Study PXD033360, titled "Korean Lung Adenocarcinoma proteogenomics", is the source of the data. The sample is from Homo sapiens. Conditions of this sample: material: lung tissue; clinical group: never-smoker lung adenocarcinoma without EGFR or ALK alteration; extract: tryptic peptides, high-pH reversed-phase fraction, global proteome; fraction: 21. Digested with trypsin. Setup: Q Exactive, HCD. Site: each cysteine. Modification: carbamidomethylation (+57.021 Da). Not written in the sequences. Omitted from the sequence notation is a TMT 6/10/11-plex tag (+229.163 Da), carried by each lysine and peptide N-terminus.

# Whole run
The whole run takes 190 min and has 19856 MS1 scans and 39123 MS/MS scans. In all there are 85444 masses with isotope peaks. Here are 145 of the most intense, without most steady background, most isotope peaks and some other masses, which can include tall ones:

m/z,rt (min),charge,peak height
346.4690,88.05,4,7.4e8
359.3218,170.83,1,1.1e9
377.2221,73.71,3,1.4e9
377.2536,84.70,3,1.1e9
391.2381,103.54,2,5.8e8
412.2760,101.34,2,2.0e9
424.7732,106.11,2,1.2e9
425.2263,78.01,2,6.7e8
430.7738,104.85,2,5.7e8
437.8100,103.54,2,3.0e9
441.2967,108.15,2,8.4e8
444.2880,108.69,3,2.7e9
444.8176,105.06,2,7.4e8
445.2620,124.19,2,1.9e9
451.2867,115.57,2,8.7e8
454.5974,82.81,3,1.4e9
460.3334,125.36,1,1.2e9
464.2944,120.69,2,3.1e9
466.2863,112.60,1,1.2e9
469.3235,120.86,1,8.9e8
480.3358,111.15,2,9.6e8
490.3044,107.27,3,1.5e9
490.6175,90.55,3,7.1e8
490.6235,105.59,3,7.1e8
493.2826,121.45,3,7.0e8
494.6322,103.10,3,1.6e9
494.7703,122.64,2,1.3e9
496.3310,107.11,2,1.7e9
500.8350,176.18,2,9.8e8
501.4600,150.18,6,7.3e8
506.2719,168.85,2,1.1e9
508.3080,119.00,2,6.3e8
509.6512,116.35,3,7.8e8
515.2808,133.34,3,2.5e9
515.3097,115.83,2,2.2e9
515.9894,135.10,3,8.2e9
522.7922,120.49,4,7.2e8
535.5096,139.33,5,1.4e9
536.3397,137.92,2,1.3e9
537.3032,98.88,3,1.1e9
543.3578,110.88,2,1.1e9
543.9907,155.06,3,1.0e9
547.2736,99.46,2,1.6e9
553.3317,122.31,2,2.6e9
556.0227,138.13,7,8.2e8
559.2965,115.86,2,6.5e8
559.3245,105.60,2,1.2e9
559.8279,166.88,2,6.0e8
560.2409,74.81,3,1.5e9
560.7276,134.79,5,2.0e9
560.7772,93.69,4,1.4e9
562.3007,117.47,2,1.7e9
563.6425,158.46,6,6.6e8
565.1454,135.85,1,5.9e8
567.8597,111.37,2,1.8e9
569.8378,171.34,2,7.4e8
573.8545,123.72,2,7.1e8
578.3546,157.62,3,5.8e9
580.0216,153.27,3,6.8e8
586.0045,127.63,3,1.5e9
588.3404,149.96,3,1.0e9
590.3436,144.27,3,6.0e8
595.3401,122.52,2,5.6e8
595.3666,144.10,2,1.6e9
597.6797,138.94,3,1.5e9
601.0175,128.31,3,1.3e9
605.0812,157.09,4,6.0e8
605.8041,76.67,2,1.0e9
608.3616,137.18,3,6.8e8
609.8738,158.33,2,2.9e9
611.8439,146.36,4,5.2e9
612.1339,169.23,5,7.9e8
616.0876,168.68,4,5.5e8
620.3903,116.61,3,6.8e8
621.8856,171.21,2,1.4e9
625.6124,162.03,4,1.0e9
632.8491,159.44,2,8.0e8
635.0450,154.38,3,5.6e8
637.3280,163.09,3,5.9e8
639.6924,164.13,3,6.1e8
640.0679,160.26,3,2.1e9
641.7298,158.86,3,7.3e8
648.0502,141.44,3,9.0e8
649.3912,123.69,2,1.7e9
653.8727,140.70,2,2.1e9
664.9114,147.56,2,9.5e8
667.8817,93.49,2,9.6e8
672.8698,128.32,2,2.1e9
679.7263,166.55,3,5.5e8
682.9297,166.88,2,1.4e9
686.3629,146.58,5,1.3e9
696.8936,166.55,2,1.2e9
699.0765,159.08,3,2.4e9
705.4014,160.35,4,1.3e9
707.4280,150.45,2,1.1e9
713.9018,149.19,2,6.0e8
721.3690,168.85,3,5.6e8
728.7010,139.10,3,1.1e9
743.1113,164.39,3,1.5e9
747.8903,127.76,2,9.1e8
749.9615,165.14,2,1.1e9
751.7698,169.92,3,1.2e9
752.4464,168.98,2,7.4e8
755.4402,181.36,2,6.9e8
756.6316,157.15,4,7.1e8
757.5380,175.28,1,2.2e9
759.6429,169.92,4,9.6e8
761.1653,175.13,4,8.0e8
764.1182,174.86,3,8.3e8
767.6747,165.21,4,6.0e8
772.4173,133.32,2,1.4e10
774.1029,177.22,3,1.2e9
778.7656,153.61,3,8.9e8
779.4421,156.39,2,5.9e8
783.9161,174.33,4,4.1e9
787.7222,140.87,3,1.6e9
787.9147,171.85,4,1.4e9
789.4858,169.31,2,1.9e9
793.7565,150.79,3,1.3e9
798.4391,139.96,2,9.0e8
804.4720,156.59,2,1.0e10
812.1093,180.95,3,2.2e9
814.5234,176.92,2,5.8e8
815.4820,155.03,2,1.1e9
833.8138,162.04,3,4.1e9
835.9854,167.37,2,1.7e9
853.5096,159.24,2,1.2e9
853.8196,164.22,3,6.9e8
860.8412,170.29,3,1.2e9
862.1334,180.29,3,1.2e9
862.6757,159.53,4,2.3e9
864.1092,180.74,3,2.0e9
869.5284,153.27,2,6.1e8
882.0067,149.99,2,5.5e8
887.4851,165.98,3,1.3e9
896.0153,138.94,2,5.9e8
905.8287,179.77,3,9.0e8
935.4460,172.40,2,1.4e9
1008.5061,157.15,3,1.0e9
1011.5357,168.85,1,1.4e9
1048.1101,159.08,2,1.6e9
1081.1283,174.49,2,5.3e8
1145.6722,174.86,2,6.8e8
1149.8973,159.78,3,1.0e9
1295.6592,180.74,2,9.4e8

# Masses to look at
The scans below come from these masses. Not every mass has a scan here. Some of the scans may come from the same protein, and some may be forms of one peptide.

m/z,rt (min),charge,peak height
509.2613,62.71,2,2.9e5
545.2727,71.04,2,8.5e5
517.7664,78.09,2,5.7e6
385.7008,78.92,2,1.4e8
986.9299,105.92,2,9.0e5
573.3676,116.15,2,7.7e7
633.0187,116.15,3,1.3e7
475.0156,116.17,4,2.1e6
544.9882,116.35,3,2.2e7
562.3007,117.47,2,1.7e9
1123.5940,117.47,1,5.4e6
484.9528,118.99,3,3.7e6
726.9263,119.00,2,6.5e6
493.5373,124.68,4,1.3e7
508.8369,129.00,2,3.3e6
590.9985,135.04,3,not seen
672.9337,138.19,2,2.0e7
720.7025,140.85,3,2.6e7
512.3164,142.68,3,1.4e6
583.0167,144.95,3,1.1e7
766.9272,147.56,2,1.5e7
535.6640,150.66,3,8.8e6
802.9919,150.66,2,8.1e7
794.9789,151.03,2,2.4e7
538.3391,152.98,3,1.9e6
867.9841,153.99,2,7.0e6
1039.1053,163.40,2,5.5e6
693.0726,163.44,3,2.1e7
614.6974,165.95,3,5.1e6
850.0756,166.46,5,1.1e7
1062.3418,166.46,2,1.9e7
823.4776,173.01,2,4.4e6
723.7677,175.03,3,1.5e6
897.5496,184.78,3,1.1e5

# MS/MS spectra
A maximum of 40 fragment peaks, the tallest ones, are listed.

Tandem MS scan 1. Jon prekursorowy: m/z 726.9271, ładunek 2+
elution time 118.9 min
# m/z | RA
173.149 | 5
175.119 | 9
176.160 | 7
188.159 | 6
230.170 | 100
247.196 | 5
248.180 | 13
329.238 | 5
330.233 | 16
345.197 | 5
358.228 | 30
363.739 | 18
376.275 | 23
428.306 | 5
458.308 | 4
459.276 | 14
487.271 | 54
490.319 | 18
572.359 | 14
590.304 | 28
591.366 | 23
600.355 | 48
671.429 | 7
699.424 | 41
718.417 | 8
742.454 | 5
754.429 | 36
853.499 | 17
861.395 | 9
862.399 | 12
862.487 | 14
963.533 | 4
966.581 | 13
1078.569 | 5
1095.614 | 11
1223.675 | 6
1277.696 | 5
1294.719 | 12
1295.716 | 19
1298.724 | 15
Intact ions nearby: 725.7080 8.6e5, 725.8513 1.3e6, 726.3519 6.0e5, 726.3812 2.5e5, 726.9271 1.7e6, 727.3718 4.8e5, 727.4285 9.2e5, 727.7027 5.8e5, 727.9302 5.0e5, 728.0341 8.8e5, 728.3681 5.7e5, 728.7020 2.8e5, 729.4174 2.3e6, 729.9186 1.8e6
Peak assignments:
y1 +K	376.275
y2 +N	490.319
y3 +T	591.366
y4 +Y	754.429
y5 +V	853.499
y6 +L	966.581
b1 +Q	358.228
b2 +E	487.271
b3 +L	600.355
b4 +V	699.424
b5 +Y	862.487
b6 +T	963.533
a1	330.233
a2	459.276
a3	572.359
a4	671.429
prec-17(2+)	718.417
whole tag	230.170
Proposed sequence: QELVYTNK
Posterior probability: 99%
Protein: Optineurin (OPTN, Q96CV9)

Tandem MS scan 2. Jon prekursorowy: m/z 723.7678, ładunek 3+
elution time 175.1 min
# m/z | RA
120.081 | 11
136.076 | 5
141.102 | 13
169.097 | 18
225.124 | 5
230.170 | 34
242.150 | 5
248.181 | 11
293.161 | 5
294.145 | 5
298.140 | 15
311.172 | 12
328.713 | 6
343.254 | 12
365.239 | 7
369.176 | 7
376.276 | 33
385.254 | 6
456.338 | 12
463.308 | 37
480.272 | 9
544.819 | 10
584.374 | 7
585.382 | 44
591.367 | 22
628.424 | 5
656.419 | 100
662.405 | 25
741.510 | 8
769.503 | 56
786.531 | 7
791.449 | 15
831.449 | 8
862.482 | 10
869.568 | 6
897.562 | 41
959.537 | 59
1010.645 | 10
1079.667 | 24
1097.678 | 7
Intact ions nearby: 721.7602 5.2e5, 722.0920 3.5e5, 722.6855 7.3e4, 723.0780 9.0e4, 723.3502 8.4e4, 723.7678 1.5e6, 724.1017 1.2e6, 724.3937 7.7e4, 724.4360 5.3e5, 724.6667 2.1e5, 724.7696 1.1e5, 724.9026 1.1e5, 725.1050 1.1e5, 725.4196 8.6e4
Peak assignments:
y1 +K	376.276
y2 +S	463.308
y3 +Q	591.367
y4 +A	662.405
y5 +E	791.449
y6 +A	862.482
y7 +P	959.537
y7(2+)	480.272
b1 +L	343.254
b2 +L	456.338
b3 +E	585.382
b4 +A	656.419
b5 +L	769.503
b6 +Q	897.562
b7 +L	1010.645
b8 +S	1097.678
b8-18	1079.667
a4	628.424
a5	741.510
a6	869.568
int PA-28	141.102
int PA	169.097
int LQ	242.150
int PAE	298.140
int PAEA	369.176
whole tag	230.170
Proposed sequence: LLEALQLSLPAEAQSK
Posterior probability: 99%
Protein: Rho GTPase-activating protein 6 (ARHGAP6, O43182)

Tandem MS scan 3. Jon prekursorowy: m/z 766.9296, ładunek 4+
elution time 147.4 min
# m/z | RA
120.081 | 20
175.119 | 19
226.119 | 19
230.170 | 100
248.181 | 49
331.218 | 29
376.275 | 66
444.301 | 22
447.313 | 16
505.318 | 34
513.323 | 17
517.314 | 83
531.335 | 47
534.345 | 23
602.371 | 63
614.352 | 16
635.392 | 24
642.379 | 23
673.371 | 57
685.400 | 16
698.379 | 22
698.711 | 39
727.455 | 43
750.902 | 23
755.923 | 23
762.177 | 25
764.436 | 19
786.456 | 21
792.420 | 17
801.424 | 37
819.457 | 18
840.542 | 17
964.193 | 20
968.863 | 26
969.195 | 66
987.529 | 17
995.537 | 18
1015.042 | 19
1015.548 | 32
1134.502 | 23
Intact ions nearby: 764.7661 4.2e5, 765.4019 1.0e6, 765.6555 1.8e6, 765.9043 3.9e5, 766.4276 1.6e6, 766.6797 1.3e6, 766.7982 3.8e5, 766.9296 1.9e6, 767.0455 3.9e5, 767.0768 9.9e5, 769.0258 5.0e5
Peak assignments:
y1 +K	376.275
y2 +A	447.313
y3 +S	534.345
y4 +T	635.392
y5 +E	764.436
y7(2+) +IR	517.314
y12(2+)	819.457
y16(3+)	698.379
b1 +T	331.218
b2 +L	444.301
b3 +S	531.335
b5 +PV	727.455
b6 +L	840.542
b16(2+)	1015.042
b3-18	513.323
imm. F	120.081
whole tag	230.170
y16(3+)+i	698.711
b16(2+)+i	1015.548
Proposed sequence: TLSPVLESPRDLQFSEIRETSAK picked at isotope +3
Posterior probability: 99%
Protein: Tenascin-X (TNXB, P22105) (or a close relative)

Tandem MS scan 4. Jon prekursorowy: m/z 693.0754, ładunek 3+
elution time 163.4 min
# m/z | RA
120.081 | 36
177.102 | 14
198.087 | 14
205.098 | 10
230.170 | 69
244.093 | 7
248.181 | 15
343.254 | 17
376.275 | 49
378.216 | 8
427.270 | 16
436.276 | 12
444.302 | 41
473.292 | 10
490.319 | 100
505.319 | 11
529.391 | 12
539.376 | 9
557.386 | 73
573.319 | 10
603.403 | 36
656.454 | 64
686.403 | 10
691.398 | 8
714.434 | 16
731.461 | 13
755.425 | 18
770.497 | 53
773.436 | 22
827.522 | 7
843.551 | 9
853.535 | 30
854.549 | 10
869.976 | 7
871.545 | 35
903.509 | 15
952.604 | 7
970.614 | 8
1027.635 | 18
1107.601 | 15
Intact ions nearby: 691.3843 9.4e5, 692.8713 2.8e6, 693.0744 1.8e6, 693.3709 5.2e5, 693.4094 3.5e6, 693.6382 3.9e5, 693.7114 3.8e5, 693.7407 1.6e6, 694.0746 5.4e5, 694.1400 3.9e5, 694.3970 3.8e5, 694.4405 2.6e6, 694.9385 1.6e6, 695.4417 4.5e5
Peak assignments:
y1 +K	376.275
y2 +N	490.319
y3 +I	603.403
y4 +Q	731.461
y6 +GD	903.509
y8 +GF	1107.601
b1 +L	343.254
b2 +T	444.302
b3 +I	557.386
b4 +V	656.454
b5 +N	770.497
b6 +T	871.545
b7 +V	970.614
b8 +G	1027.635
y2-17	473.292
y4-17	714.434
b3-18	539.376
b6-18	853.535
b7-18	952.604
a3	529.391
a6	843.551
int GF-28	177.102
int GF	205.098
int DQ	244.093
imm. F	120.081
whole tag	230.170
Proposed sequence: LTIVNTVGFGDQINK
Posterior probability: 99%
Protein: Septin-10 (SEPTIN10, Q9P0V9)

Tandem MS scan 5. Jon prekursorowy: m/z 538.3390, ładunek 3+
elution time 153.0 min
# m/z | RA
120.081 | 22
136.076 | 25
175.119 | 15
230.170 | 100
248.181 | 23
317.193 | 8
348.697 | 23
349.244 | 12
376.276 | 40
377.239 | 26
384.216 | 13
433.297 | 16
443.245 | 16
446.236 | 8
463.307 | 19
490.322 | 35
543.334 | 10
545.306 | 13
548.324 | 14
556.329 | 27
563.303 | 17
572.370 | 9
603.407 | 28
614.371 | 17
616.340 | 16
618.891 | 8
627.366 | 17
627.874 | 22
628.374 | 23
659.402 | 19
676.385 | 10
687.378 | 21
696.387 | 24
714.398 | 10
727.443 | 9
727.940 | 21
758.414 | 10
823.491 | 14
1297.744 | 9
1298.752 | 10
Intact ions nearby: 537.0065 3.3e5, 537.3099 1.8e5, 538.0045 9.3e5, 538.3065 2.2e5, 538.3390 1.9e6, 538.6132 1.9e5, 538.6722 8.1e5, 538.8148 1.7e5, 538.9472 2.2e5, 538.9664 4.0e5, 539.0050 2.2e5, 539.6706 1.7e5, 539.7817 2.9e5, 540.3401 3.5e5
Peak assignments:
y1 +K	376.276
b1 +F	377.239
b2 +L	490.322
b3 +L	603.407
b5 +YG	823.491
y3-17	572.370
y4-17	659.402
a1	349.244
imm. F	120.081
imm. Y	136.076
whole tag	230.170
Proposed sequence: FLLYGLSGRK picked at isotope +1
Posterior probability: 99%
Protein: Tenascin-X (TNXB, P22105)

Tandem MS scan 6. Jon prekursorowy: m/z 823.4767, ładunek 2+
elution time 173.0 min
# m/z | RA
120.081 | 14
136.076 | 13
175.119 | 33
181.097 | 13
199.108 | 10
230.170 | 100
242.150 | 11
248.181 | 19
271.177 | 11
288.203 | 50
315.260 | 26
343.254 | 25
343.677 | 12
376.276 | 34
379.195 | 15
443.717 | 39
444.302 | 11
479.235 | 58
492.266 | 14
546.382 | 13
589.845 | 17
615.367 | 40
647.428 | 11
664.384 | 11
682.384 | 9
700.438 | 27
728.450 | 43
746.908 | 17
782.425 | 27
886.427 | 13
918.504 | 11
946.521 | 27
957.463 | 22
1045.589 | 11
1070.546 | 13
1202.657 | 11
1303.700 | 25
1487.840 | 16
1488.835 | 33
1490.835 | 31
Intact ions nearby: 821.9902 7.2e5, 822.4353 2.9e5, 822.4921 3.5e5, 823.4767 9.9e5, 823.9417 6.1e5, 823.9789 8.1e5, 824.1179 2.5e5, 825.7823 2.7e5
Peak assignments:
y1 +R	175.119
y2 +L	288.203
y6	700.438
y7 +W[+31.9898]	918.504
y10 +NGI	1202.657
y11 +T	1303.700
b1 +L	343.254
b2 +T	444.302
b4 +NG	615.367
b5 +I	728.450
b6 +W[+31.9898]	946.521
b7 +V	1045.589
y2-17	271.177
a1	315.260
whole tag	230.170
Proposed sequence: LTNGIW[+31.9898]VLAELR
Posterior probability: 90%
Protein: AP-1 complex subunit beta-1 (AP1B1, Q10567)

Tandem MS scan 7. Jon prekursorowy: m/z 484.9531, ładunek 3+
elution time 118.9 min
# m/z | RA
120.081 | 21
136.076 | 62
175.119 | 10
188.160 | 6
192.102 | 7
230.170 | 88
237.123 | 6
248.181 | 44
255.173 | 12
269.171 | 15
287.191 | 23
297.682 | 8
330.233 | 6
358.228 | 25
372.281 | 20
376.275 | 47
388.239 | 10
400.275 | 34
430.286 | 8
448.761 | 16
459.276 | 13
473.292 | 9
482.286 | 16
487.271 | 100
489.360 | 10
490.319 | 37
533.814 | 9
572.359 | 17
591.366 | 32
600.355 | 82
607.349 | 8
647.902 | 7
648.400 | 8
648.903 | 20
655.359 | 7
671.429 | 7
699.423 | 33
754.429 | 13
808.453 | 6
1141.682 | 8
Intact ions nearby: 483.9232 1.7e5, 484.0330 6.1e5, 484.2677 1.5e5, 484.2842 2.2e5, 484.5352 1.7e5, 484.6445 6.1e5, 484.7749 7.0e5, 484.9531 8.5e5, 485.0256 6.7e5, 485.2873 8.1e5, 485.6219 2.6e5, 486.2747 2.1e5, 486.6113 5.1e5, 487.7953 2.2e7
The same neutral mass as scan 1, at another charge and at about the same time. The peaks in common include scan 1's b1, b2, b3, b4, y1, y2, y3 and y4.
Peak assignments:
y1 +K	376.275
y2 +N	490.319
y3 +T	591.366
y4 +Y	754.429
b1 +Q	358.228
b2 +E	487.271
b3 +L	600.355
b4 +V	699.423
y2-17	473.292
a1	330.233
a2	459.276
a3	572.359
a4	671.429
imm. Y	136.076
whole tag	230.170
Proposed sequence: QELVYTNK
Posterior probability: 99%
Protein: Optineurin (OPTN, Q96CV9)

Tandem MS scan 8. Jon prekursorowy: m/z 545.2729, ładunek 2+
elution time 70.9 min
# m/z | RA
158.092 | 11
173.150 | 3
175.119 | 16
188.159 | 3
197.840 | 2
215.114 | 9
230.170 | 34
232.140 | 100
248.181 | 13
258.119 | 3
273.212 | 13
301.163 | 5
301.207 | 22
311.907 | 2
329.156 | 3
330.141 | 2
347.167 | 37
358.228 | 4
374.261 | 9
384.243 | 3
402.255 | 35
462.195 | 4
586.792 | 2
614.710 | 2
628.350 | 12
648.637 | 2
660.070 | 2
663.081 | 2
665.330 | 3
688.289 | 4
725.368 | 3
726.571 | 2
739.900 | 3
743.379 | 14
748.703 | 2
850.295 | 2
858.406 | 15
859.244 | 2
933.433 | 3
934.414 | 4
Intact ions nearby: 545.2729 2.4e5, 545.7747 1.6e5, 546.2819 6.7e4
Peak assignments:
y1 +R	175.119
y2 +G	232.140
y3 +N[+0.9840]	347.167
y4 +D	462.195
y6 +PE	688.289
b1 +A	301.207
b2 +T	402.255
b4 +PE	628.350
b5 +D	743.379
b6 +N[+0.9840]	858.406
y1-17	158.092
y2-17	215.114
y3-18	329.156
y3-17	330.141
b2-18	384.243
b5-18	725.368
a1	273.212
a2	374.261
whole tag	230.170
Proposed sequence: ATPEDN[+0.9840]GR
Posterior probability: 99%
Protein: Intercellular adhesion molecule 1 (ICAM1, P05362)

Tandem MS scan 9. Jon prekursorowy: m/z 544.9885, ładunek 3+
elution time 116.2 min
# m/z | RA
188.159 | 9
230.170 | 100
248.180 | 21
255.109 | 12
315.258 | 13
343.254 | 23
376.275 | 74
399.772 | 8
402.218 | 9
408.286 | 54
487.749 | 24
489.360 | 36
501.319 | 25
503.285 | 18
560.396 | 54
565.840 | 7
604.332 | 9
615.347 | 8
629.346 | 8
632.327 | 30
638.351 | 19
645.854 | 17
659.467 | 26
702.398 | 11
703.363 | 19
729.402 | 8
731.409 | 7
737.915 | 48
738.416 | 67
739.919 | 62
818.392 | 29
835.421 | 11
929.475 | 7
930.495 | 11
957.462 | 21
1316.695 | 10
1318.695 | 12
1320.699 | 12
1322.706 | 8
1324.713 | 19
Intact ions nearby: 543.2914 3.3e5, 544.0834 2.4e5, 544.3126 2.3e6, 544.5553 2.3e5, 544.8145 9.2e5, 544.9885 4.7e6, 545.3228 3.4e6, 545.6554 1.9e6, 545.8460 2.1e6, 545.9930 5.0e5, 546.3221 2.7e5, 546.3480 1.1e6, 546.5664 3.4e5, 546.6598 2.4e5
Peak assignments:
y1 +K	376.275
y2 +I	489.360
y3 +A	560.396
y4 +V	659.467
y5(2+) +R	408.286
y7(2+) +AD	501.319
y8(2+) +E	565.840
y9(2+) +C	645.854
b1 +I	343.254
b2 +C	503.285
b3 +E	632.327
b4 +A	703.363
b5 +D	818.392
b6(2+) +R	487.749
b9(2+) +VAI	629.346
y5-17(2+)	399.772
b6-17	957.462
a1	315.258
a3	604.332
whole tag	230.170
Proposed sequence: ICEADRVAIK
Posterior probability: 99%
Protein: Exportin-2 (CSE1L, P55060)

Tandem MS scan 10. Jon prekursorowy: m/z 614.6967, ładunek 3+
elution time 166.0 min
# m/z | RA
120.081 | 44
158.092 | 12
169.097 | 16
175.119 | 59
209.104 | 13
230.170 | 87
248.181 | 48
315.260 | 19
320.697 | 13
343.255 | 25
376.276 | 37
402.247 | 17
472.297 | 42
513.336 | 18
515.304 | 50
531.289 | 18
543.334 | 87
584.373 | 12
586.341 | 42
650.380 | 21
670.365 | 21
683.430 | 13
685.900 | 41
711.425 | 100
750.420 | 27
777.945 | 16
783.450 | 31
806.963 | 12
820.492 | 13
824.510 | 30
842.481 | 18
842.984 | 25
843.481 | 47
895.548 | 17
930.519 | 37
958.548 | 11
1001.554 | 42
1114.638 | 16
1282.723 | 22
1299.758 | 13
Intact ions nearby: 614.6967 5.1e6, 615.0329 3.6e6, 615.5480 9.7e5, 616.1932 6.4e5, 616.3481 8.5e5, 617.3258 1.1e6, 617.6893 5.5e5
Peak assignments:
y1 +R	175.119
y3 +NL	402.247
y4 +E	531.289
y11	1299.758
y11(2+)	650.380
y12(2+) +A	685.900
y13(2+) +E	750.420
b1 +I	343.255
b2 +E	472.297
b3 +A	543.334
b5 +PA	711.425
b6 +L	824.510
b7 +A	895.548
b12(2+)	777.945
y1-17	158.092
y5-17	670.365
y6-17	783.450
y7-17	930.519
y8-17	1001.554
y9-17	1114.638
y11-17	1282.723
a1	315.260
a5	683.430
int AP	169.097
imm. F	120.081
whole tag	230.170
Proposed sequence: IEAPALAFLRENLR
Posterior probability: 99%
Protein: Volume-regulated anion channel subunit LRRC8A (LRRC8A, Q8IWT6)

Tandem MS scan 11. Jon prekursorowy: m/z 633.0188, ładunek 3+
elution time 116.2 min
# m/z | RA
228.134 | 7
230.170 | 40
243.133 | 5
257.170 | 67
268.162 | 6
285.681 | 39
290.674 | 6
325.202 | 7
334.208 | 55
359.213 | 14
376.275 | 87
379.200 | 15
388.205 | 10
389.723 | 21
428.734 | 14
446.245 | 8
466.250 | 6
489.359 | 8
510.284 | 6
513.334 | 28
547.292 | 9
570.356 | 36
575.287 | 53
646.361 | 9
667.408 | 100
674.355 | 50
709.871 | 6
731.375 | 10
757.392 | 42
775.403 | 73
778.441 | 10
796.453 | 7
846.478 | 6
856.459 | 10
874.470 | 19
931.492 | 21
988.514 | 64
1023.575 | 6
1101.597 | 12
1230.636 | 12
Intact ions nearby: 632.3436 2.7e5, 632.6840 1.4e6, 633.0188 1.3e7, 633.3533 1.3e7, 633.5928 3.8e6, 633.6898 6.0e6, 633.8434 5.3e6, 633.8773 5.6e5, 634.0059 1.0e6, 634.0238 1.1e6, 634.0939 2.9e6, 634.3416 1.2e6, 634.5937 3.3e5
Peak assignments:
y1 +K	376.275
y2 +H	513.334
y2(2+)	257.170
y3 +G	570.356
y3(2+)	285.681
y4 +P	667.408
y4(2+)	334.208
y5 +E	796.453
y8 +GGL	1023.575
b1 +E	359.213
b2 +S	446.245
b3 +E	575.287
b4 +V	674.355
b5 +T	775.403
b6 +V	874.470
b7 +G	931.492
b8 +G	988.514
b9 +L	1101.597
b10 +E	1230.636
y5-18	778.441
y5-18(2+)	389.723
b5-18	757.392
b6-18	856.459
a3	547.292
a4	646.361
a6	846.478
int GGL	228.134
int LE	243.133
whole tag	230.170
Proposed sequence: ESEVTVGGLEPGHK
Posterior probability: 99%
Protein: Tenascin-X (TNXB, P22105)

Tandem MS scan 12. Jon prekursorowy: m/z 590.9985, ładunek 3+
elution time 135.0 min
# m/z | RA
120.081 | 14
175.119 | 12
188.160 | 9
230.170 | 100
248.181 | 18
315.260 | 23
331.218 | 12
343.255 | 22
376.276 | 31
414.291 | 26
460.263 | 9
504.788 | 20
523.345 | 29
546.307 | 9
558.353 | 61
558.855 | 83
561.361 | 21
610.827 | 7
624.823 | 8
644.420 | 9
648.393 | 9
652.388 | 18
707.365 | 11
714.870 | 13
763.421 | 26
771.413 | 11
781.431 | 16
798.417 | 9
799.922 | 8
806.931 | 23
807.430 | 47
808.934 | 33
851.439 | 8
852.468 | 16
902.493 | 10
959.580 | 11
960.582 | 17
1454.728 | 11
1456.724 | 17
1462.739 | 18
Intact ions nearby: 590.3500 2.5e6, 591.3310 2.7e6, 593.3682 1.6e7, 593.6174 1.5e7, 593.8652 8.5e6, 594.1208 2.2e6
Peak assignments:
y1 +K	376.276
y2 +F	523.345
y3 +E	652.388
y4 +E	781.431
y5 +A	852.468
y6(2+) +R	504.788
y10(2+)	714.870
b1 +I	343.255
b2 +A	414.291
b3 +F	561.361
b4 +S	648.393
b5 +D	763.421
b6(2+) +R	460.263
b9(2+) +AEE	624.823
b6-17	902.493
a1	315.260
imm. F	120.081
whole tag	230.170
Proposed sequence: IAFSDRAEEFK
Posterior probability: 99%
Protein: Peroxiredoxin-1 (PRDX1, Q06830)

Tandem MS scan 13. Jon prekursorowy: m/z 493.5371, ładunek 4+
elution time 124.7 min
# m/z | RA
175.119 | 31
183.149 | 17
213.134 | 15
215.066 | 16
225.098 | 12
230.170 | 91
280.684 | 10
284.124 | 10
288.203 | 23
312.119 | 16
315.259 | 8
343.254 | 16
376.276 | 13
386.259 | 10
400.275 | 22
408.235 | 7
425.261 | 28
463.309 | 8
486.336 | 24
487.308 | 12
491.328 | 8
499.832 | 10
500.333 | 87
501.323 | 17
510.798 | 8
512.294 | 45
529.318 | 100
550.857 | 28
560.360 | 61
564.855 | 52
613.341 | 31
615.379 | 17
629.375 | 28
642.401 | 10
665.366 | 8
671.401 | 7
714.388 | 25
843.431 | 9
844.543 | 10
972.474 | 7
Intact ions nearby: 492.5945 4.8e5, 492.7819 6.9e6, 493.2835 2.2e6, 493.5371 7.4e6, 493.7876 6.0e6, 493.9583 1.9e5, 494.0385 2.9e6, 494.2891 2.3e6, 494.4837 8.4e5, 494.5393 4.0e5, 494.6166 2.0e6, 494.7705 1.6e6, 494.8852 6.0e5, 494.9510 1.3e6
Peak assignments:
y1 +R	175.119
y2 +L	288.203
y3 +H	425.261
y3(2+)	213.134
y4 +S	512.294
y5 +T	613.341
y6 +T	714.388
y7 +E	843.431
y8 +E	972.474
y9(2+) +K	665.366
b1 +I	343.254
b2 +G	400.275
b3 +E	529.318
b4 +I	642.401
b5(2+) +K	500.333
b6(2+) +E	564.855
b7(2+) +E	629.375
y3-17	408.235
b5-18(2+)	491.328
a1	315.259
a3	501.323
int SH	225.098
int KE	487.308
whole tag	230.170
Proposed sequence: IGEIKEETTSHLR
Posterior probability: 99%
Protein: a variant or close relative of Kininogen-1 (KNG1, P01042)

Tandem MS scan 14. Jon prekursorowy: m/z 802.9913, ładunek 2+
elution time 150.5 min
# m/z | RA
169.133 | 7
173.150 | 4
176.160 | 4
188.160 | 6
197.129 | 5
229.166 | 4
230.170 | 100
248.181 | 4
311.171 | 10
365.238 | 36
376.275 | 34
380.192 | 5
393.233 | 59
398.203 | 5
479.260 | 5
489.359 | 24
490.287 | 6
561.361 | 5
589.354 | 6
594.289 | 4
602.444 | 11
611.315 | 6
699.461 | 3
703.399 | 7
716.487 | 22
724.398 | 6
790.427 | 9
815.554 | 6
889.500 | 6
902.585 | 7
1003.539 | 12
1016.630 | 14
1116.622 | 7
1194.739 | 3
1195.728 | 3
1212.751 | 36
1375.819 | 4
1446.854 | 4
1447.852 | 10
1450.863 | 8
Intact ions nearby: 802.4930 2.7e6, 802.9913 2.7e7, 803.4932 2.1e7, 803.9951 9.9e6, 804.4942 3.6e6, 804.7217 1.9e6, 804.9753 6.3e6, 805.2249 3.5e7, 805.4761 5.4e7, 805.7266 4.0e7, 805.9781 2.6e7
Peak assignments:
y1 +K	376.275
y2 +L	489.359
y3 +I	602.444
y4 +N	716.487
y5 +V	815.554
y6 +S	902.585
y7 +N	1016.630
y9 +PV	1212.751
b1 +Y	393.233
b2 +P	490.287
b3 +V	589.354
b4 +N	703.399
b5 +S	790.427
b6 +V	889.500
b7 +N	1003.539
b8 +I	1116.622
y4-17	699.461
y9-18	1194.739
y9-17	1195.728
a1	365.238
a3	561.361
int PV-28	169.133
int PV	197.129
int PVN	311.171
int PVNS	398.203
int PVNSVN	611.315
whole tag	230.170
Proposed sequence: YPVNSVNILK
Posterior probability: 99%
Protein: T-complex protein 1 subunit alpha (TCP1, P17987)

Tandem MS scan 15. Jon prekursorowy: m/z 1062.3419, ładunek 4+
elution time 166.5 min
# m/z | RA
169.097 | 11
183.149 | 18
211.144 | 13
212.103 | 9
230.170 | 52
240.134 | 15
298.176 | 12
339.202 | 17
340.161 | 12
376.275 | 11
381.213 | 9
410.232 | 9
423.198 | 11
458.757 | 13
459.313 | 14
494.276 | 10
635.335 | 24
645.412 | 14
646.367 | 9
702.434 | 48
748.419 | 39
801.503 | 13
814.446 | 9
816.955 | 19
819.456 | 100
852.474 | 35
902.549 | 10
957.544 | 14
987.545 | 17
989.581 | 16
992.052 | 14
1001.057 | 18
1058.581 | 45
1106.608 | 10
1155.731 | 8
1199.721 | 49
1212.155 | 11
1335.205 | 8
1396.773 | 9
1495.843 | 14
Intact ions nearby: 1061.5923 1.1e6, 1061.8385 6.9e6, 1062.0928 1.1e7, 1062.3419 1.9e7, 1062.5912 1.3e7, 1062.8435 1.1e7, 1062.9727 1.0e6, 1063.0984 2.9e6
Peak assignments:
y1 +K	376.275
b4	635.335
b5 +L	748.419
b6 +A	819.456
b8 +PA	987.545
b9 +A	1058.581
b12 +PLQ	1396.773
b13 +V	1495.843
b14(2+) +H	816.955
b15(2+) +A	852.474
b17(2+) +PL	957.544
b18(2+) +S	1001.057
b20(2+) +PN	1106.608
b24(2+)	1335.205
y2-64	459.313
y4-64	645.412
y5-64	702.434
y6-64	801.503
y7-64	902.549
y8-64	989.581
y10-64	1199.721
b18-18(2+)	992.052
b22-18(2+)	1212.155
int AP	169.097
int PL-28	183.149
int PL	211.144
int PN	212.103
int APA	240.134
int PLS	298.176
int PLQ	339.202
int PNQ	340.161
int PLQVHA	646.367
whole tag	230.170
Proposed sequence: NSFGLAPAAPLQVHAPLSPNQTVEISLPLSTVGSVM[+15.9949]K picked at isotope +1
Posterior probability: 85%
Other contenders: NSFGLAPAAPLQVHAPLSPNQTVEISLP[+15.9949]LSTVGSVMK picked at isotope +1 - 5%
The site of the modification is ambiguous.
Protein: AP-1 complex subunit beta-1 (AP1B1, Q10567)

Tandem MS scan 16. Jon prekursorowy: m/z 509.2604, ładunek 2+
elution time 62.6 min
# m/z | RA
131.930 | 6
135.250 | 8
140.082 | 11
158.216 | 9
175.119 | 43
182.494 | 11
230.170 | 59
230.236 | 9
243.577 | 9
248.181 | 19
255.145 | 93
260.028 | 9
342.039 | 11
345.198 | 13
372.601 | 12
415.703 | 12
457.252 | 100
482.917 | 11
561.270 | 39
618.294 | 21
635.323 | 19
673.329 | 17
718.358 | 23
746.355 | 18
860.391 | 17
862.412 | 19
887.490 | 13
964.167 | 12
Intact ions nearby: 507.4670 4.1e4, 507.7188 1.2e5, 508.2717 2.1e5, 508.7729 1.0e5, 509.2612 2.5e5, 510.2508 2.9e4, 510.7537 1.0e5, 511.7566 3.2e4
Peak assignments:
y1 +R	175.119
y4 +GQP	457.252
y6 +TD	673.329
b1 +D	345.198
b3 +TD	561.270
b4 +G	618.294
b5 +Q	746.355
y2-17	255.145
a5	718.358
whole tag	230.170
Proposed sequence: DTDGQPR
Posterior probability: 95%
Protein: Tenascin-X (TNXB, P22105)

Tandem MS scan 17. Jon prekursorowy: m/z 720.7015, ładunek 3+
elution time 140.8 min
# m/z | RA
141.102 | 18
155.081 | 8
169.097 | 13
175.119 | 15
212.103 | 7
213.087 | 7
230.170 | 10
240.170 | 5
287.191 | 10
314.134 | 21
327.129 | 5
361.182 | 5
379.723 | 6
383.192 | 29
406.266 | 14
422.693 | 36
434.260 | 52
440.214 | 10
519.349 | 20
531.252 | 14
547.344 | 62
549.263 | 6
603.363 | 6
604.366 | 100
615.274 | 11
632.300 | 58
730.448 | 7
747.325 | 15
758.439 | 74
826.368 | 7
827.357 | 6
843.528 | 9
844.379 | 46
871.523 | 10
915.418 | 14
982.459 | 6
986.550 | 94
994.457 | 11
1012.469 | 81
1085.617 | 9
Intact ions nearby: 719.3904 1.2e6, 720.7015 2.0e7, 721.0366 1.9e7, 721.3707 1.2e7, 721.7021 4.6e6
Peak assignments:
y1 +R	175.119
y3 +GE	361.182
b1 +G	287.191
b2 +F	434.260
b3 +I	547.344
b4 +G	604.366
b6 +PG	758.439
a2	406.266
a3	519.349
a6	730.448
int GPG	212.103
int DVPA	383.192
whole tag	230.170
Proposed sequence: GFIGPGVDVPAPDMNTGER picked at isotope +2
Posterior probability: 80%
Other contenders: anything else - 20%
Protein: Glutamate dehydrogenase 2, mitochondrial (GLUD2, P49448), if the peptide is right

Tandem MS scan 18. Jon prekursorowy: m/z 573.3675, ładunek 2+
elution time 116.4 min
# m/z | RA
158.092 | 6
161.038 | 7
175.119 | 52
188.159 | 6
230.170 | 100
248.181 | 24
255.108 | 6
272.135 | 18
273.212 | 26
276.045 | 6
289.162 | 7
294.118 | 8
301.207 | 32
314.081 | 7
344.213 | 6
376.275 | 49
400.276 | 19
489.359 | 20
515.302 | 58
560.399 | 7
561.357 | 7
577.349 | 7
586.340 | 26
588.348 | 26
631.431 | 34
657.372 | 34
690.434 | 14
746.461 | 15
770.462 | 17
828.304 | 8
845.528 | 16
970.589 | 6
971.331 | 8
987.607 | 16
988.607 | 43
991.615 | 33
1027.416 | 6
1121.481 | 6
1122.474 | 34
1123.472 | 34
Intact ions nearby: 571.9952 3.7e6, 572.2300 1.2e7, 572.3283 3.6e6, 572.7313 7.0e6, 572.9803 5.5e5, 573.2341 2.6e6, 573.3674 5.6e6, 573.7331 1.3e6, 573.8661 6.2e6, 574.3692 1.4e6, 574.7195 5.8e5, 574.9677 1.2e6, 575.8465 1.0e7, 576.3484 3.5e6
Peak assignments:
y1 +K	376.275
y2 +L	489.359
y3 +A	560.399
y4 +A	631.431
y5 +D	746.461
y6 +V	845.528
b1 +A	301.207
b2 +V	400.276
b3 +D	515.302
b4 +A	586.340
b5 +A	657.372
b6 +L	770.462
a1	273.212
whole tag	230.170
Proposed sequence: AVDAALK
Posterior probability: 99%
Protein: Kininogen-1 (KNG1, P01042)

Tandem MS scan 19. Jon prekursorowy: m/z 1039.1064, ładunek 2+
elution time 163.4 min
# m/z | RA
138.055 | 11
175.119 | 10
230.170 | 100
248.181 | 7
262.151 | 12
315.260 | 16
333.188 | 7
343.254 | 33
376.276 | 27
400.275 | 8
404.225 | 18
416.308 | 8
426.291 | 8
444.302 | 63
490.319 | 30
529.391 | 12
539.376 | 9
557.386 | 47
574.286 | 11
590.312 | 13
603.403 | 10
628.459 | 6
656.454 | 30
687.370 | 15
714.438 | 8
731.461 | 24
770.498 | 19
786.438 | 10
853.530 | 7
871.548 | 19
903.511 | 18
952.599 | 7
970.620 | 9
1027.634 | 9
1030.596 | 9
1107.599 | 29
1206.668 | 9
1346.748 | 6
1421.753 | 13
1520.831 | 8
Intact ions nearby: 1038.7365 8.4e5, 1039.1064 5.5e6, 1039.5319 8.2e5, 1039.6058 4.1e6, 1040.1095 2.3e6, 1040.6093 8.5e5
Same neutral mass as scan 4, at another charge and at about the same time. Shared peaks include scan 4's b7, b8, y1, y2, y3, y4, y6 and y8.
Peak assignments:
y1 +K	376.276
y2 +N	490.319
y3 +I	603.403
y4 +Q	731.461
y6 +GD	903.511
y8 +GF	1107.599
y9 +V	1206.668
y11 +NT	1421.753
y12 +V	1520.831
b1 +L	343.254
b2 +T	444.302
b3 +I	557.386
b4 +V	656.454
b5 +N	770.498
b6 +T	871.548
b7 +V	970.620
b8 +G	1027.634
b11 +FGD	1346.748
y4-17	714.438
b2-18	426.291
b3-18	539.376
b6-18	853.530
b7-18	952.599
a1	315.260
a2	416.308
a3	529.391
a4	628.459
prec-17(2+)	1030.596
whole tag	230.170
Proposed sequence: LTIVNTVGFGDQINK
Posterior probability: 99%
Protein: Septin-10 (SEPTIN10, Q9P0V9)

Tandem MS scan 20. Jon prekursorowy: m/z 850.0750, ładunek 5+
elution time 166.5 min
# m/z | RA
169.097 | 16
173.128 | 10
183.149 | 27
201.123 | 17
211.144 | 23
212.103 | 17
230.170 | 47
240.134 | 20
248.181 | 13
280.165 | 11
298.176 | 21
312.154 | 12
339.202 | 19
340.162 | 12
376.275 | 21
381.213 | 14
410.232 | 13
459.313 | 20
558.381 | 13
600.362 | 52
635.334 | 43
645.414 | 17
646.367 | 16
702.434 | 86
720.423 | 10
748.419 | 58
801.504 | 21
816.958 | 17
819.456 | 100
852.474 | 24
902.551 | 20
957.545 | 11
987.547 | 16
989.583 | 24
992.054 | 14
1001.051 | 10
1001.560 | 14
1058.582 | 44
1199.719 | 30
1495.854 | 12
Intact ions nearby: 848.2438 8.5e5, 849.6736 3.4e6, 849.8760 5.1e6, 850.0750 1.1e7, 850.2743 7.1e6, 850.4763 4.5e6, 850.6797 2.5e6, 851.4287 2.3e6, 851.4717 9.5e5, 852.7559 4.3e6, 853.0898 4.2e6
Peak assignments:
y1 +K	376.275
b4	635.334
b5 +L	748.419
b6 +A	819.456
b8 +PA	987.547
b9 +A	1058.582
b13	1495.854
b14(2+) +H	816.958
b15(2+) +A	852.474
b17(2+) +PL	957.545
b18(2+) +S	1001.051
y2-64	459.313
y3-64	558.381
y4-64	645.414
y5-64	702.434
y6-64	801.504
y7-64	902.551
y8-64	989.583
y10-64	1199.719
b18-18(2+)	992.054
a5	720.423
int APA	240.134
int PLS-18	280.165
int PLS	298.176
int PLQ	339.202
int PNQ	340.162
int PLQVHA	646.367
whole tag	230.170
b18(2+)+i	1001.560
Proposed sequence: NSFGLAPAAPLQVHAPLSPNQTVEISLPLSTVGSVM[+15.9949]K picked at isotope +1
Posterior probability: 75%
Other contenders: NSFGLAPAAPLQVHAPLSPNQTVEISLP[+15.9949]LSTVGSVMK picked at isotope +1 - 5%; NSFGLAPAAPLQVHAPLSP[+15.9949]NQTVEISLPLSTVGSVMK picked at isotope +1 - 5%; anything else - 15%
The site of the modification is ambiguous.
Protein: AP-1 complex subunit beta-1 (AP1B1, Q10567)

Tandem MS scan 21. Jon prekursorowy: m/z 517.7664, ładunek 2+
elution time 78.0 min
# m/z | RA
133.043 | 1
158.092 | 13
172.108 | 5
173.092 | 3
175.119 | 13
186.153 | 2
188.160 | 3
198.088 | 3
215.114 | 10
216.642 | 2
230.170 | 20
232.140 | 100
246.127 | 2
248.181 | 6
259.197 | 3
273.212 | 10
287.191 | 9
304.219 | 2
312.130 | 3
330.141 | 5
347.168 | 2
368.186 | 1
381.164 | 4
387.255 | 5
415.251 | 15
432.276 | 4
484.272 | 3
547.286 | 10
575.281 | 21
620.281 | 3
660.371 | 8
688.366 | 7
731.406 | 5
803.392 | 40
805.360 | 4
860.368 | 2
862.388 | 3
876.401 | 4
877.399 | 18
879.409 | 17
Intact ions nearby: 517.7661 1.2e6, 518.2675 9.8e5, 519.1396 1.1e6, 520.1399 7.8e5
Peak assignments:
y1 +R	175.119
y2 +G	232.140
y3 +D	347.168
y5 +CL	620.281
b1 +G	287.191
b2 +Q	415.251
b3 +C	575.281
b4 +L	688.366
b5 +D	803.392
y1-17	158.092
y2-17	215.114
y3-17	330.141
a1	259.197
a2	387.255
a3	547.286
a4	660.371
imm. C(cam)	133.043
whole tag	230.170
Proposed sequence: GQCLDGR
Posterior probability: 99%
Protein: Tenascin-X (TNXB, P22105)

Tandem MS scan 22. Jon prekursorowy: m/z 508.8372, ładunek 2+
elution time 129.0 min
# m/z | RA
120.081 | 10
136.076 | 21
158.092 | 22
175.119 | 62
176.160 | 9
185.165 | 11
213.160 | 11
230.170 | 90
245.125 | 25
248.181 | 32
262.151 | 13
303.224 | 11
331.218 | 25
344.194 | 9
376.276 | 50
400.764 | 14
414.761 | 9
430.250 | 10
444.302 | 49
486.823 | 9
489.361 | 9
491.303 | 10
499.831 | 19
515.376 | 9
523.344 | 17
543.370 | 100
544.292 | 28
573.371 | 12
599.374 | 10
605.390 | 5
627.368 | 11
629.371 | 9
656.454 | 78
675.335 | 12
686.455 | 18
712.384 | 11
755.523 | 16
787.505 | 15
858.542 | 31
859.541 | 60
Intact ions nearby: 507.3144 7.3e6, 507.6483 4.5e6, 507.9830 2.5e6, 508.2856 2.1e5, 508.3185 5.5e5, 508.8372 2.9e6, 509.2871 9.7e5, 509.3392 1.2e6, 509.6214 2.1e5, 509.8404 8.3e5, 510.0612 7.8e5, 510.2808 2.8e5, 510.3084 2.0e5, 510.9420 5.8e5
Peak assignments:
y1 +R	175.119
y2 +S	262.151
y5 +VLV	573.371
y6 +L	686.455
b1 +T	331.218
b2 +L	444.302
b3 +V	543.370
b4 +L	656.454
b5 +V	755.523
y1-17	158.092
y2-17	245.125
y3-17	344.194
a1	303.224
a3	515.376
prec-18(2+)	499.831
int LV-28	185.165
int LV	213.160
whole tag	230.170
Proposed sequence: TLVLVSR
Posterior probability: 99%
Protein: Myotubularin-related protein 5 (SBF1, O95248)

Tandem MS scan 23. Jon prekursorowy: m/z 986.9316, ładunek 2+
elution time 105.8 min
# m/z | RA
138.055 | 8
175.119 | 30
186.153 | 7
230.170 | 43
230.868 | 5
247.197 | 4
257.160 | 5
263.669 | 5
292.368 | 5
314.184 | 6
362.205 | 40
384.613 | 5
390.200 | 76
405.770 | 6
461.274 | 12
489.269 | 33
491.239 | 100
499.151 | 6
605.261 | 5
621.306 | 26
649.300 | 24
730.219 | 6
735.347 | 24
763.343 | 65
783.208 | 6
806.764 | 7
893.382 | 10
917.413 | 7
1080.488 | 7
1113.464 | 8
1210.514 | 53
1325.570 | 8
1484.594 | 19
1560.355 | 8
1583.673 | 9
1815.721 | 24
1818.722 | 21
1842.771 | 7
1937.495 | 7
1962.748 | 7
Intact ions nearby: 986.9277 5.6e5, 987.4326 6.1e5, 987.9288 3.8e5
Peak assignments:
y1 +R	175.119
y4 +CGV	491.239
y8	893.382
y10 +GY	1113.464
y11 +P	1210.514
y13 +CN	1484.594
b1 +C	390.200
b2 +V	489.269
b3 +C	649.300
b4 +N	763.343
b6 +PG	917.413
b7 +Y	1080.488
y2-17	257.160
y3-17	314.184
a1	362.205
a2	461.274
a3	621.306
a4	735.347
int PGYTGE	605.261
whole tag	230.170
Proposed sequence: CVCNPGYTGEDCGVR
Posterior probability: 99%
Protein: Tenascin-X (TNXB, P22105)

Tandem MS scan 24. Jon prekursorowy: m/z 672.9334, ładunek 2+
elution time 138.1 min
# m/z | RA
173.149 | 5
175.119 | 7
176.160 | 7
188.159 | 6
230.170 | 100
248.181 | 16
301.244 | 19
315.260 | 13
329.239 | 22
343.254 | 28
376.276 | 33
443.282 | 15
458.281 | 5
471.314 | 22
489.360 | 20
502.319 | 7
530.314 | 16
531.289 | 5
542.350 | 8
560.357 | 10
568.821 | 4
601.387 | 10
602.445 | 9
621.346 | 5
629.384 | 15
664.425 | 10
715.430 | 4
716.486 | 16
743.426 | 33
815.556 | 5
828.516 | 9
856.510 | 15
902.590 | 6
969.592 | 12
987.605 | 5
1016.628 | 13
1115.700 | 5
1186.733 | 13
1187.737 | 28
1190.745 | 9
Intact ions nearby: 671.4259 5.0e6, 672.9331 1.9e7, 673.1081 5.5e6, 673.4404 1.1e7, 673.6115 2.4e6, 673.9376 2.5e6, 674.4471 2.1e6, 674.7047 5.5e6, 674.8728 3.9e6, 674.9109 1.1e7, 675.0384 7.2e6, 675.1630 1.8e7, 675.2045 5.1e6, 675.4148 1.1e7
Relative to scan 14, the neutral mass is about 260.12 Da lighter. Shared peaks include scan 14's y1, y2, y3, y4, y5, y6 and y7. Moved by the same mass: scan 14's b3 to 329.239 (b1 here), b4 to 443.282 (b2 here), b5 to 530.314 (b3 here), b6 to 629.384 (b4 here), b7 to 743.426 (b5 here).
Peak assignments:
y1 +K	376.276
y2 +L	489.360
y3 +I	602.445
y4 +N	716.486
y5 +V	815.556
y6 +S	902.590
y7 +N	1016.628
b1 +V	329.239
b2 +N	443.282
b3 +S	530.314
b4 +V	629.384
b5 +N	743.426
b6 +I	856.510
b7 +L	969.592
a1	301.244
a3	502.319
a4	601.387
a5	715.430
a6	828.516
prec-17(2+)	664.425
whole tag	230.170
Proposed sequence: VNSVNILK
Posterior probability: 99%
Protein: T-complex protein 1 subunit alpha (TCP1, P17987)

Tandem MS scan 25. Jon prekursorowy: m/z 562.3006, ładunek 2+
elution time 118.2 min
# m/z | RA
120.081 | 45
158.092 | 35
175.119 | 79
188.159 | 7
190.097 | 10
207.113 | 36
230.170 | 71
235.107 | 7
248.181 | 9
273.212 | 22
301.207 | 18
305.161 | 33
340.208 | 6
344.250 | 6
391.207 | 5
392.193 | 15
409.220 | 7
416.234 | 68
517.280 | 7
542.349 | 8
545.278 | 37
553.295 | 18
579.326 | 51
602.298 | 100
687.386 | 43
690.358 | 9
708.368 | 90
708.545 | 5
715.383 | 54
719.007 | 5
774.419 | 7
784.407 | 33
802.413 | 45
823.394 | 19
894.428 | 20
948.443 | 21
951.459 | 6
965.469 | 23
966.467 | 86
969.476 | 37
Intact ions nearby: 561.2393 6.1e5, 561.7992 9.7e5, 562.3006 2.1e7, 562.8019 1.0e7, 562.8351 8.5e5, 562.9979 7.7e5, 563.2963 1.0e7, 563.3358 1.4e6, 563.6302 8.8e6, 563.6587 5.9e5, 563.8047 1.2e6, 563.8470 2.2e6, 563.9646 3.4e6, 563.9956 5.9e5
Peak assignments:
y1 +R	175.119
y3 +SF	409.220
y5 +GI	579.326
y6 +E	708.368
y7 +D	823.394
b1 +A	301.207
b2 +D	416.234
b3 +E	545.278
b4 +G	602.298
b5 +I	715.383
b6 +S	802.413
y1-17	158.092
y2-17	305.161
y3-18	391.207
y3-17	392.193
y6-18	690.358
b6-18	784.407
a1	273.212
a3	517.280
a5	687.386
a6	774.419
prec-18(2+)	553.295
int SF-28	207.113
int SF	235.107
imm. F	120.081
whole tag	230.170
Proposed sequence: ADEGISFR
Posterior probability: 99%
Protein: Peroxiredoxin-1 (PRDX1, Q06830)

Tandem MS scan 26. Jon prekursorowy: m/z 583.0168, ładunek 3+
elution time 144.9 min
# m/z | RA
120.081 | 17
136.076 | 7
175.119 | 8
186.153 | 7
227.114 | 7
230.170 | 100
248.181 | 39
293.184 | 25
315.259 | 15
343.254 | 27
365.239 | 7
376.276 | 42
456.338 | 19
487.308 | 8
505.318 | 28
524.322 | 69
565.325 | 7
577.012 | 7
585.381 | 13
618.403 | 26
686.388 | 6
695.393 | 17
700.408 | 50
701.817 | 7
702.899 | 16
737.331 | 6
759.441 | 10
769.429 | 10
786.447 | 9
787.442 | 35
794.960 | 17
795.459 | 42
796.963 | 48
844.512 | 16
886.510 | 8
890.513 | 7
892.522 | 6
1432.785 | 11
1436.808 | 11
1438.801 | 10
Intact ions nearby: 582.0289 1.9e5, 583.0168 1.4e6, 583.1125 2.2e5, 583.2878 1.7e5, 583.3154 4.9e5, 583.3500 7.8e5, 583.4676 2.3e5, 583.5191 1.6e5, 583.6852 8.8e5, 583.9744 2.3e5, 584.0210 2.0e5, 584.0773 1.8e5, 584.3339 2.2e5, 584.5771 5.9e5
Peak assignments:
y1 +K	376.276
y2 +E	505.318
y3 +L	618.403
y7(2+)	524.322
y10(2+) +LED	702.899
b1 +L	343.254
b2 +L	456.338
b3 +E	585.381
b4 +D	700.408
b5 +S	787.442
b6 +V	886.510
b8(2+) +SR	565.325
b10(2+) +LE	686.388
y2-18	487.308
y5-17	844.512
b5-18	769.429
a1	315.259
a5	759.441
prec-18(3+)	577.012
whole tag	230.170
Proposed sequence: LLEDSVSRLEK
Posterior probability: 99%
Protein: Paralemmin-1 (PALM, O75781)

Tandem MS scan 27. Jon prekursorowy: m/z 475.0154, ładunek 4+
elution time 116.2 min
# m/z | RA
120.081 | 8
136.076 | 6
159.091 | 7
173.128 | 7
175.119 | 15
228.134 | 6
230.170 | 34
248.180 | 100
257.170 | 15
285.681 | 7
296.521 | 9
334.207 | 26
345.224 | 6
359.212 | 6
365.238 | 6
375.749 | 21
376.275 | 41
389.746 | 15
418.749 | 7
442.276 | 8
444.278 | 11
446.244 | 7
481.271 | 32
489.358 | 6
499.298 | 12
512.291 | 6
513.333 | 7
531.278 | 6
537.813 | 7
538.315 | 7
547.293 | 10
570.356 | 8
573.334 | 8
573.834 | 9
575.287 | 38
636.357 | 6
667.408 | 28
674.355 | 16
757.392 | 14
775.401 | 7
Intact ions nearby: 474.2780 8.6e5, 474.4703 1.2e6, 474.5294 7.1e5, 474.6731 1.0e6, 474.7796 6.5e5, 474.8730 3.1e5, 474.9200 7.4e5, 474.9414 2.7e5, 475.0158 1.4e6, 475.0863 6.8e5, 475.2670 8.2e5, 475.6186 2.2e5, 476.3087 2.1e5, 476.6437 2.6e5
Same neutral mass as scan 11, in a different charge state and at about the same time. Recurring here: scan 11's b5, y1, y2, y2(2+), y3, y3(2+), y4 and y4(2+).
Peak assignments:
y1 +K	376.275
y2 +H	513.333
y2(2+)	257.170
y3 +G	570.356
y3(2+)	285.681
y4 +P	667.408
y4(2+)	334.207
y8(2+)	512.291
b1 +E	359.212
b2 +S	446.244
b3 +E	575.287
b4 +V	674.355
b5 +T	775.401
b5-18	757.392
a3	547.293
int GGL	228.134
whole tag	230.170
Proposed sequence: ESEVTVGGLEPGHK
Posterior probability: 99%
Protein: Tenascin-X (TNXB, P22105)

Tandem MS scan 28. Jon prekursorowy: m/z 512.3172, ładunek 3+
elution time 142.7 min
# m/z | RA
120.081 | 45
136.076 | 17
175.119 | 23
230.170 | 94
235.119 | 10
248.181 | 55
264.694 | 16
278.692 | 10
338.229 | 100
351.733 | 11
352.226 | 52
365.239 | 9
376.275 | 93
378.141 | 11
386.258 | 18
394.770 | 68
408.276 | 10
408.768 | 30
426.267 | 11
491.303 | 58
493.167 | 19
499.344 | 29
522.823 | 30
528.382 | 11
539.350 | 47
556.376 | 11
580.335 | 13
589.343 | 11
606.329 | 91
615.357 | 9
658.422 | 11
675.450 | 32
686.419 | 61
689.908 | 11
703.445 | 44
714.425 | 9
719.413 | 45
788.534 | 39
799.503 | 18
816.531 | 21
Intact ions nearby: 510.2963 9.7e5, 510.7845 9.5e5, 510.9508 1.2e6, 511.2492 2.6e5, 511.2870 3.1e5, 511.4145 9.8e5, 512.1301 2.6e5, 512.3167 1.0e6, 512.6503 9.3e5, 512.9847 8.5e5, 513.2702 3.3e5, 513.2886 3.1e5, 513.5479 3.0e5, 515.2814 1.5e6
Peak assignments:
y1 +K	376.275
y2 +D	491.303
y3 +D	606.329
y4 +I	719.413
b3 +RGL	556.376
b3(2+)	278.692
b4 +F	703.445
b4(2+)	352.226
b5 +I	816.531
b5(2+)	408.768
b7(2+) +ID	522.823
b8(2+) +D	580.335
b2-17	426.267
b3-17	539.350
b4-17	686.419
b5-17	799.503
a3	528.382
a4	675.450
a5	788.534
imm. F	120.081
whole tag	230.170
Proposed sequence: RGLFIIDDK
Posterior probability: 99%
Protein: Peroxiredoxin-1 (PRDX1, Q06830) (or a close relative)

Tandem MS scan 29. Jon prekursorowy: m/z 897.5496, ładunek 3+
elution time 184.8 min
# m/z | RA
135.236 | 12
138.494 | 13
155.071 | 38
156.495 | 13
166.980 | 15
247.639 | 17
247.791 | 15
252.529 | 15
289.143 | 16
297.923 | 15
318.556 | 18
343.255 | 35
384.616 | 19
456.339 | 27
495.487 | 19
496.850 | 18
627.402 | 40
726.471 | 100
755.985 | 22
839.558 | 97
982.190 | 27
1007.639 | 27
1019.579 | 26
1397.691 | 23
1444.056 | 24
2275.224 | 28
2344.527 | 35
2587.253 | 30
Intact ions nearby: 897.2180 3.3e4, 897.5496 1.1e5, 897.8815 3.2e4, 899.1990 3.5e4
Peak assignments: no assignments
Proposed sequence: not identified

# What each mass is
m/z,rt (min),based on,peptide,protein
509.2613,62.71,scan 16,DTDGQPR,TNXB
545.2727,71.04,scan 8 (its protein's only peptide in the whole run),ATPEDN[+0.9840]GR,ICAM1 (rests on one peptide)
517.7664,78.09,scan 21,GQCLDGR,TNXB
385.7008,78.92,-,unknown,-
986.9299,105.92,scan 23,CVCNPGYTGEDCGVR,TNXB
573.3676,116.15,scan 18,AVDAALK,KNG1
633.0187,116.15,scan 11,ESEVTVGGLEPGHK,TNXB
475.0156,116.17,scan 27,ESEVTVGGLEPGHK,TNXB
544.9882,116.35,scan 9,ICEADRVAIK,CSE1L
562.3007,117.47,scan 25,ADEGISFR,PRDX1
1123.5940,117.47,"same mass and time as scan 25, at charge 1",ADEGISFR,PRDX1
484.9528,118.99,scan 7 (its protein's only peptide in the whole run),QELVYTNK,OPTN (rests on one peptide)
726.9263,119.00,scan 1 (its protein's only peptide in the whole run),QELVYTNK,OPTN (rests on one peptide)
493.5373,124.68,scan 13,IGEIKEETTSHLR,a variant or close relative of KNG1
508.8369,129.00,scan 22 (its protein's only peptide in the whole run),TLVLVSR,SBF1 (rests on one peptide)
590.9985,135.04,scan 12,IAFSDRAEEFK,PRDX1
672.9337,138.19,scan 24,VNSVNILK,TCP1
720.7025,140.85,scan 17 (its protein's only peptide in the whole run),GFIGPGVDVPAPDMNTGER picked at isotope +2 (uncertain),"GLUD2, if the peptide is right (rests on one peptide)"
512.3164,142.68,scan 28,RGLFIIDDK,PRDX1 (or a close relative)
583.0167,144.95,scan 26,LLEDSVSRLEK,PALM
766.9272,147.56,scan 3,TLSPVLESPRDLQFSEIRETSAK picked at isotope +3,TNXB (or a close relative)
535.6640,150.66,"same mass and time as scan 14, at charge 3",YPVNSVNILK,TCP1
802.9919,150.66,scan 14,YPVNSVNILK,TCP1
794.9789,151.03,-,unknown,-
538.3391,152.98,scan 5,FLLYGLSGRK picked at isotope +1,TNXB
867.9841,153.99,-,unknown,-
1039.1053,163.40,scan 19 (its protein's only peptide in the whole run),LTIVNTVGFGDQINK,SEPTIN10 (rests on one peptide)
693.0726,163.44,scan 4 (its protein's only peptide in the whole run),LTIVNTVGFGDQINK,SEPTIN10 (rests on one peptide)
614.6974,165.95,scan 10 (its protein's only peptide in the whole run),IEAPALAFLRENLR,LRRC8A (rests on one peptide)
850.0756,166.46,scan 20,NSFGLAPAAPLQVHAPLSPNQTVEISLPLSTVGSVM[+15.9949]K picked at isotope +1 (site uncertain),AP1B1
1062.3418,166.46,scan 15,NSFGLAPAAPLQVHAPLSPNQTVEISLPLSTVGSVM[+15.9949]K picked at isotope +1 (site uncertain),AP1B1
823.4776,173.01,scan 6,LTNGIW[+31.9898]VLAELR,AP1B1
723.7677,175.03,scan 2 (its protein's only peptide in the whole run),LLEALQLSLPAEAQSK,ARHGAP6 (rests on one peptide)
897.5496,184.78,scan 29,unknown,-

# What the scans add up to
- Scans 3, 5, 11, 16, 21, 23 and 27: 6 peptides of Tenascin-X (TNXB, P22105). These scans cover residues 295-309, 567-573, 1422-1435, 3421-3430, 3485-3491 and 3751-3773 of its 4244 residues. 1 of the peptides could also come from a close relative.
- Scans 6, 15 and 20: 2 peptides of AP-1 complex subunit beta-1 (AP1B1, Q10567). These scans cover residues 769-805 and 902-913 of its 949 residues.
- Scans 12, 25 and 28: 3 peptides of Peroxiredoxin-1 (PRDX1, Q06830). These scans cover residues 57-67 and 121-136 of its 199 residues. 1 of the peptides could also come from a close relative.
- Scans 13 and 18: 2 peptides of Kininogen-1 (KNG1, P01042) or of its close relatives.
- Scans 14 and 24: 2 peptides of T-complex protein 1 subunit alpha (TCP1, P17987). These scans cover residues 190-199 of its 556 residues.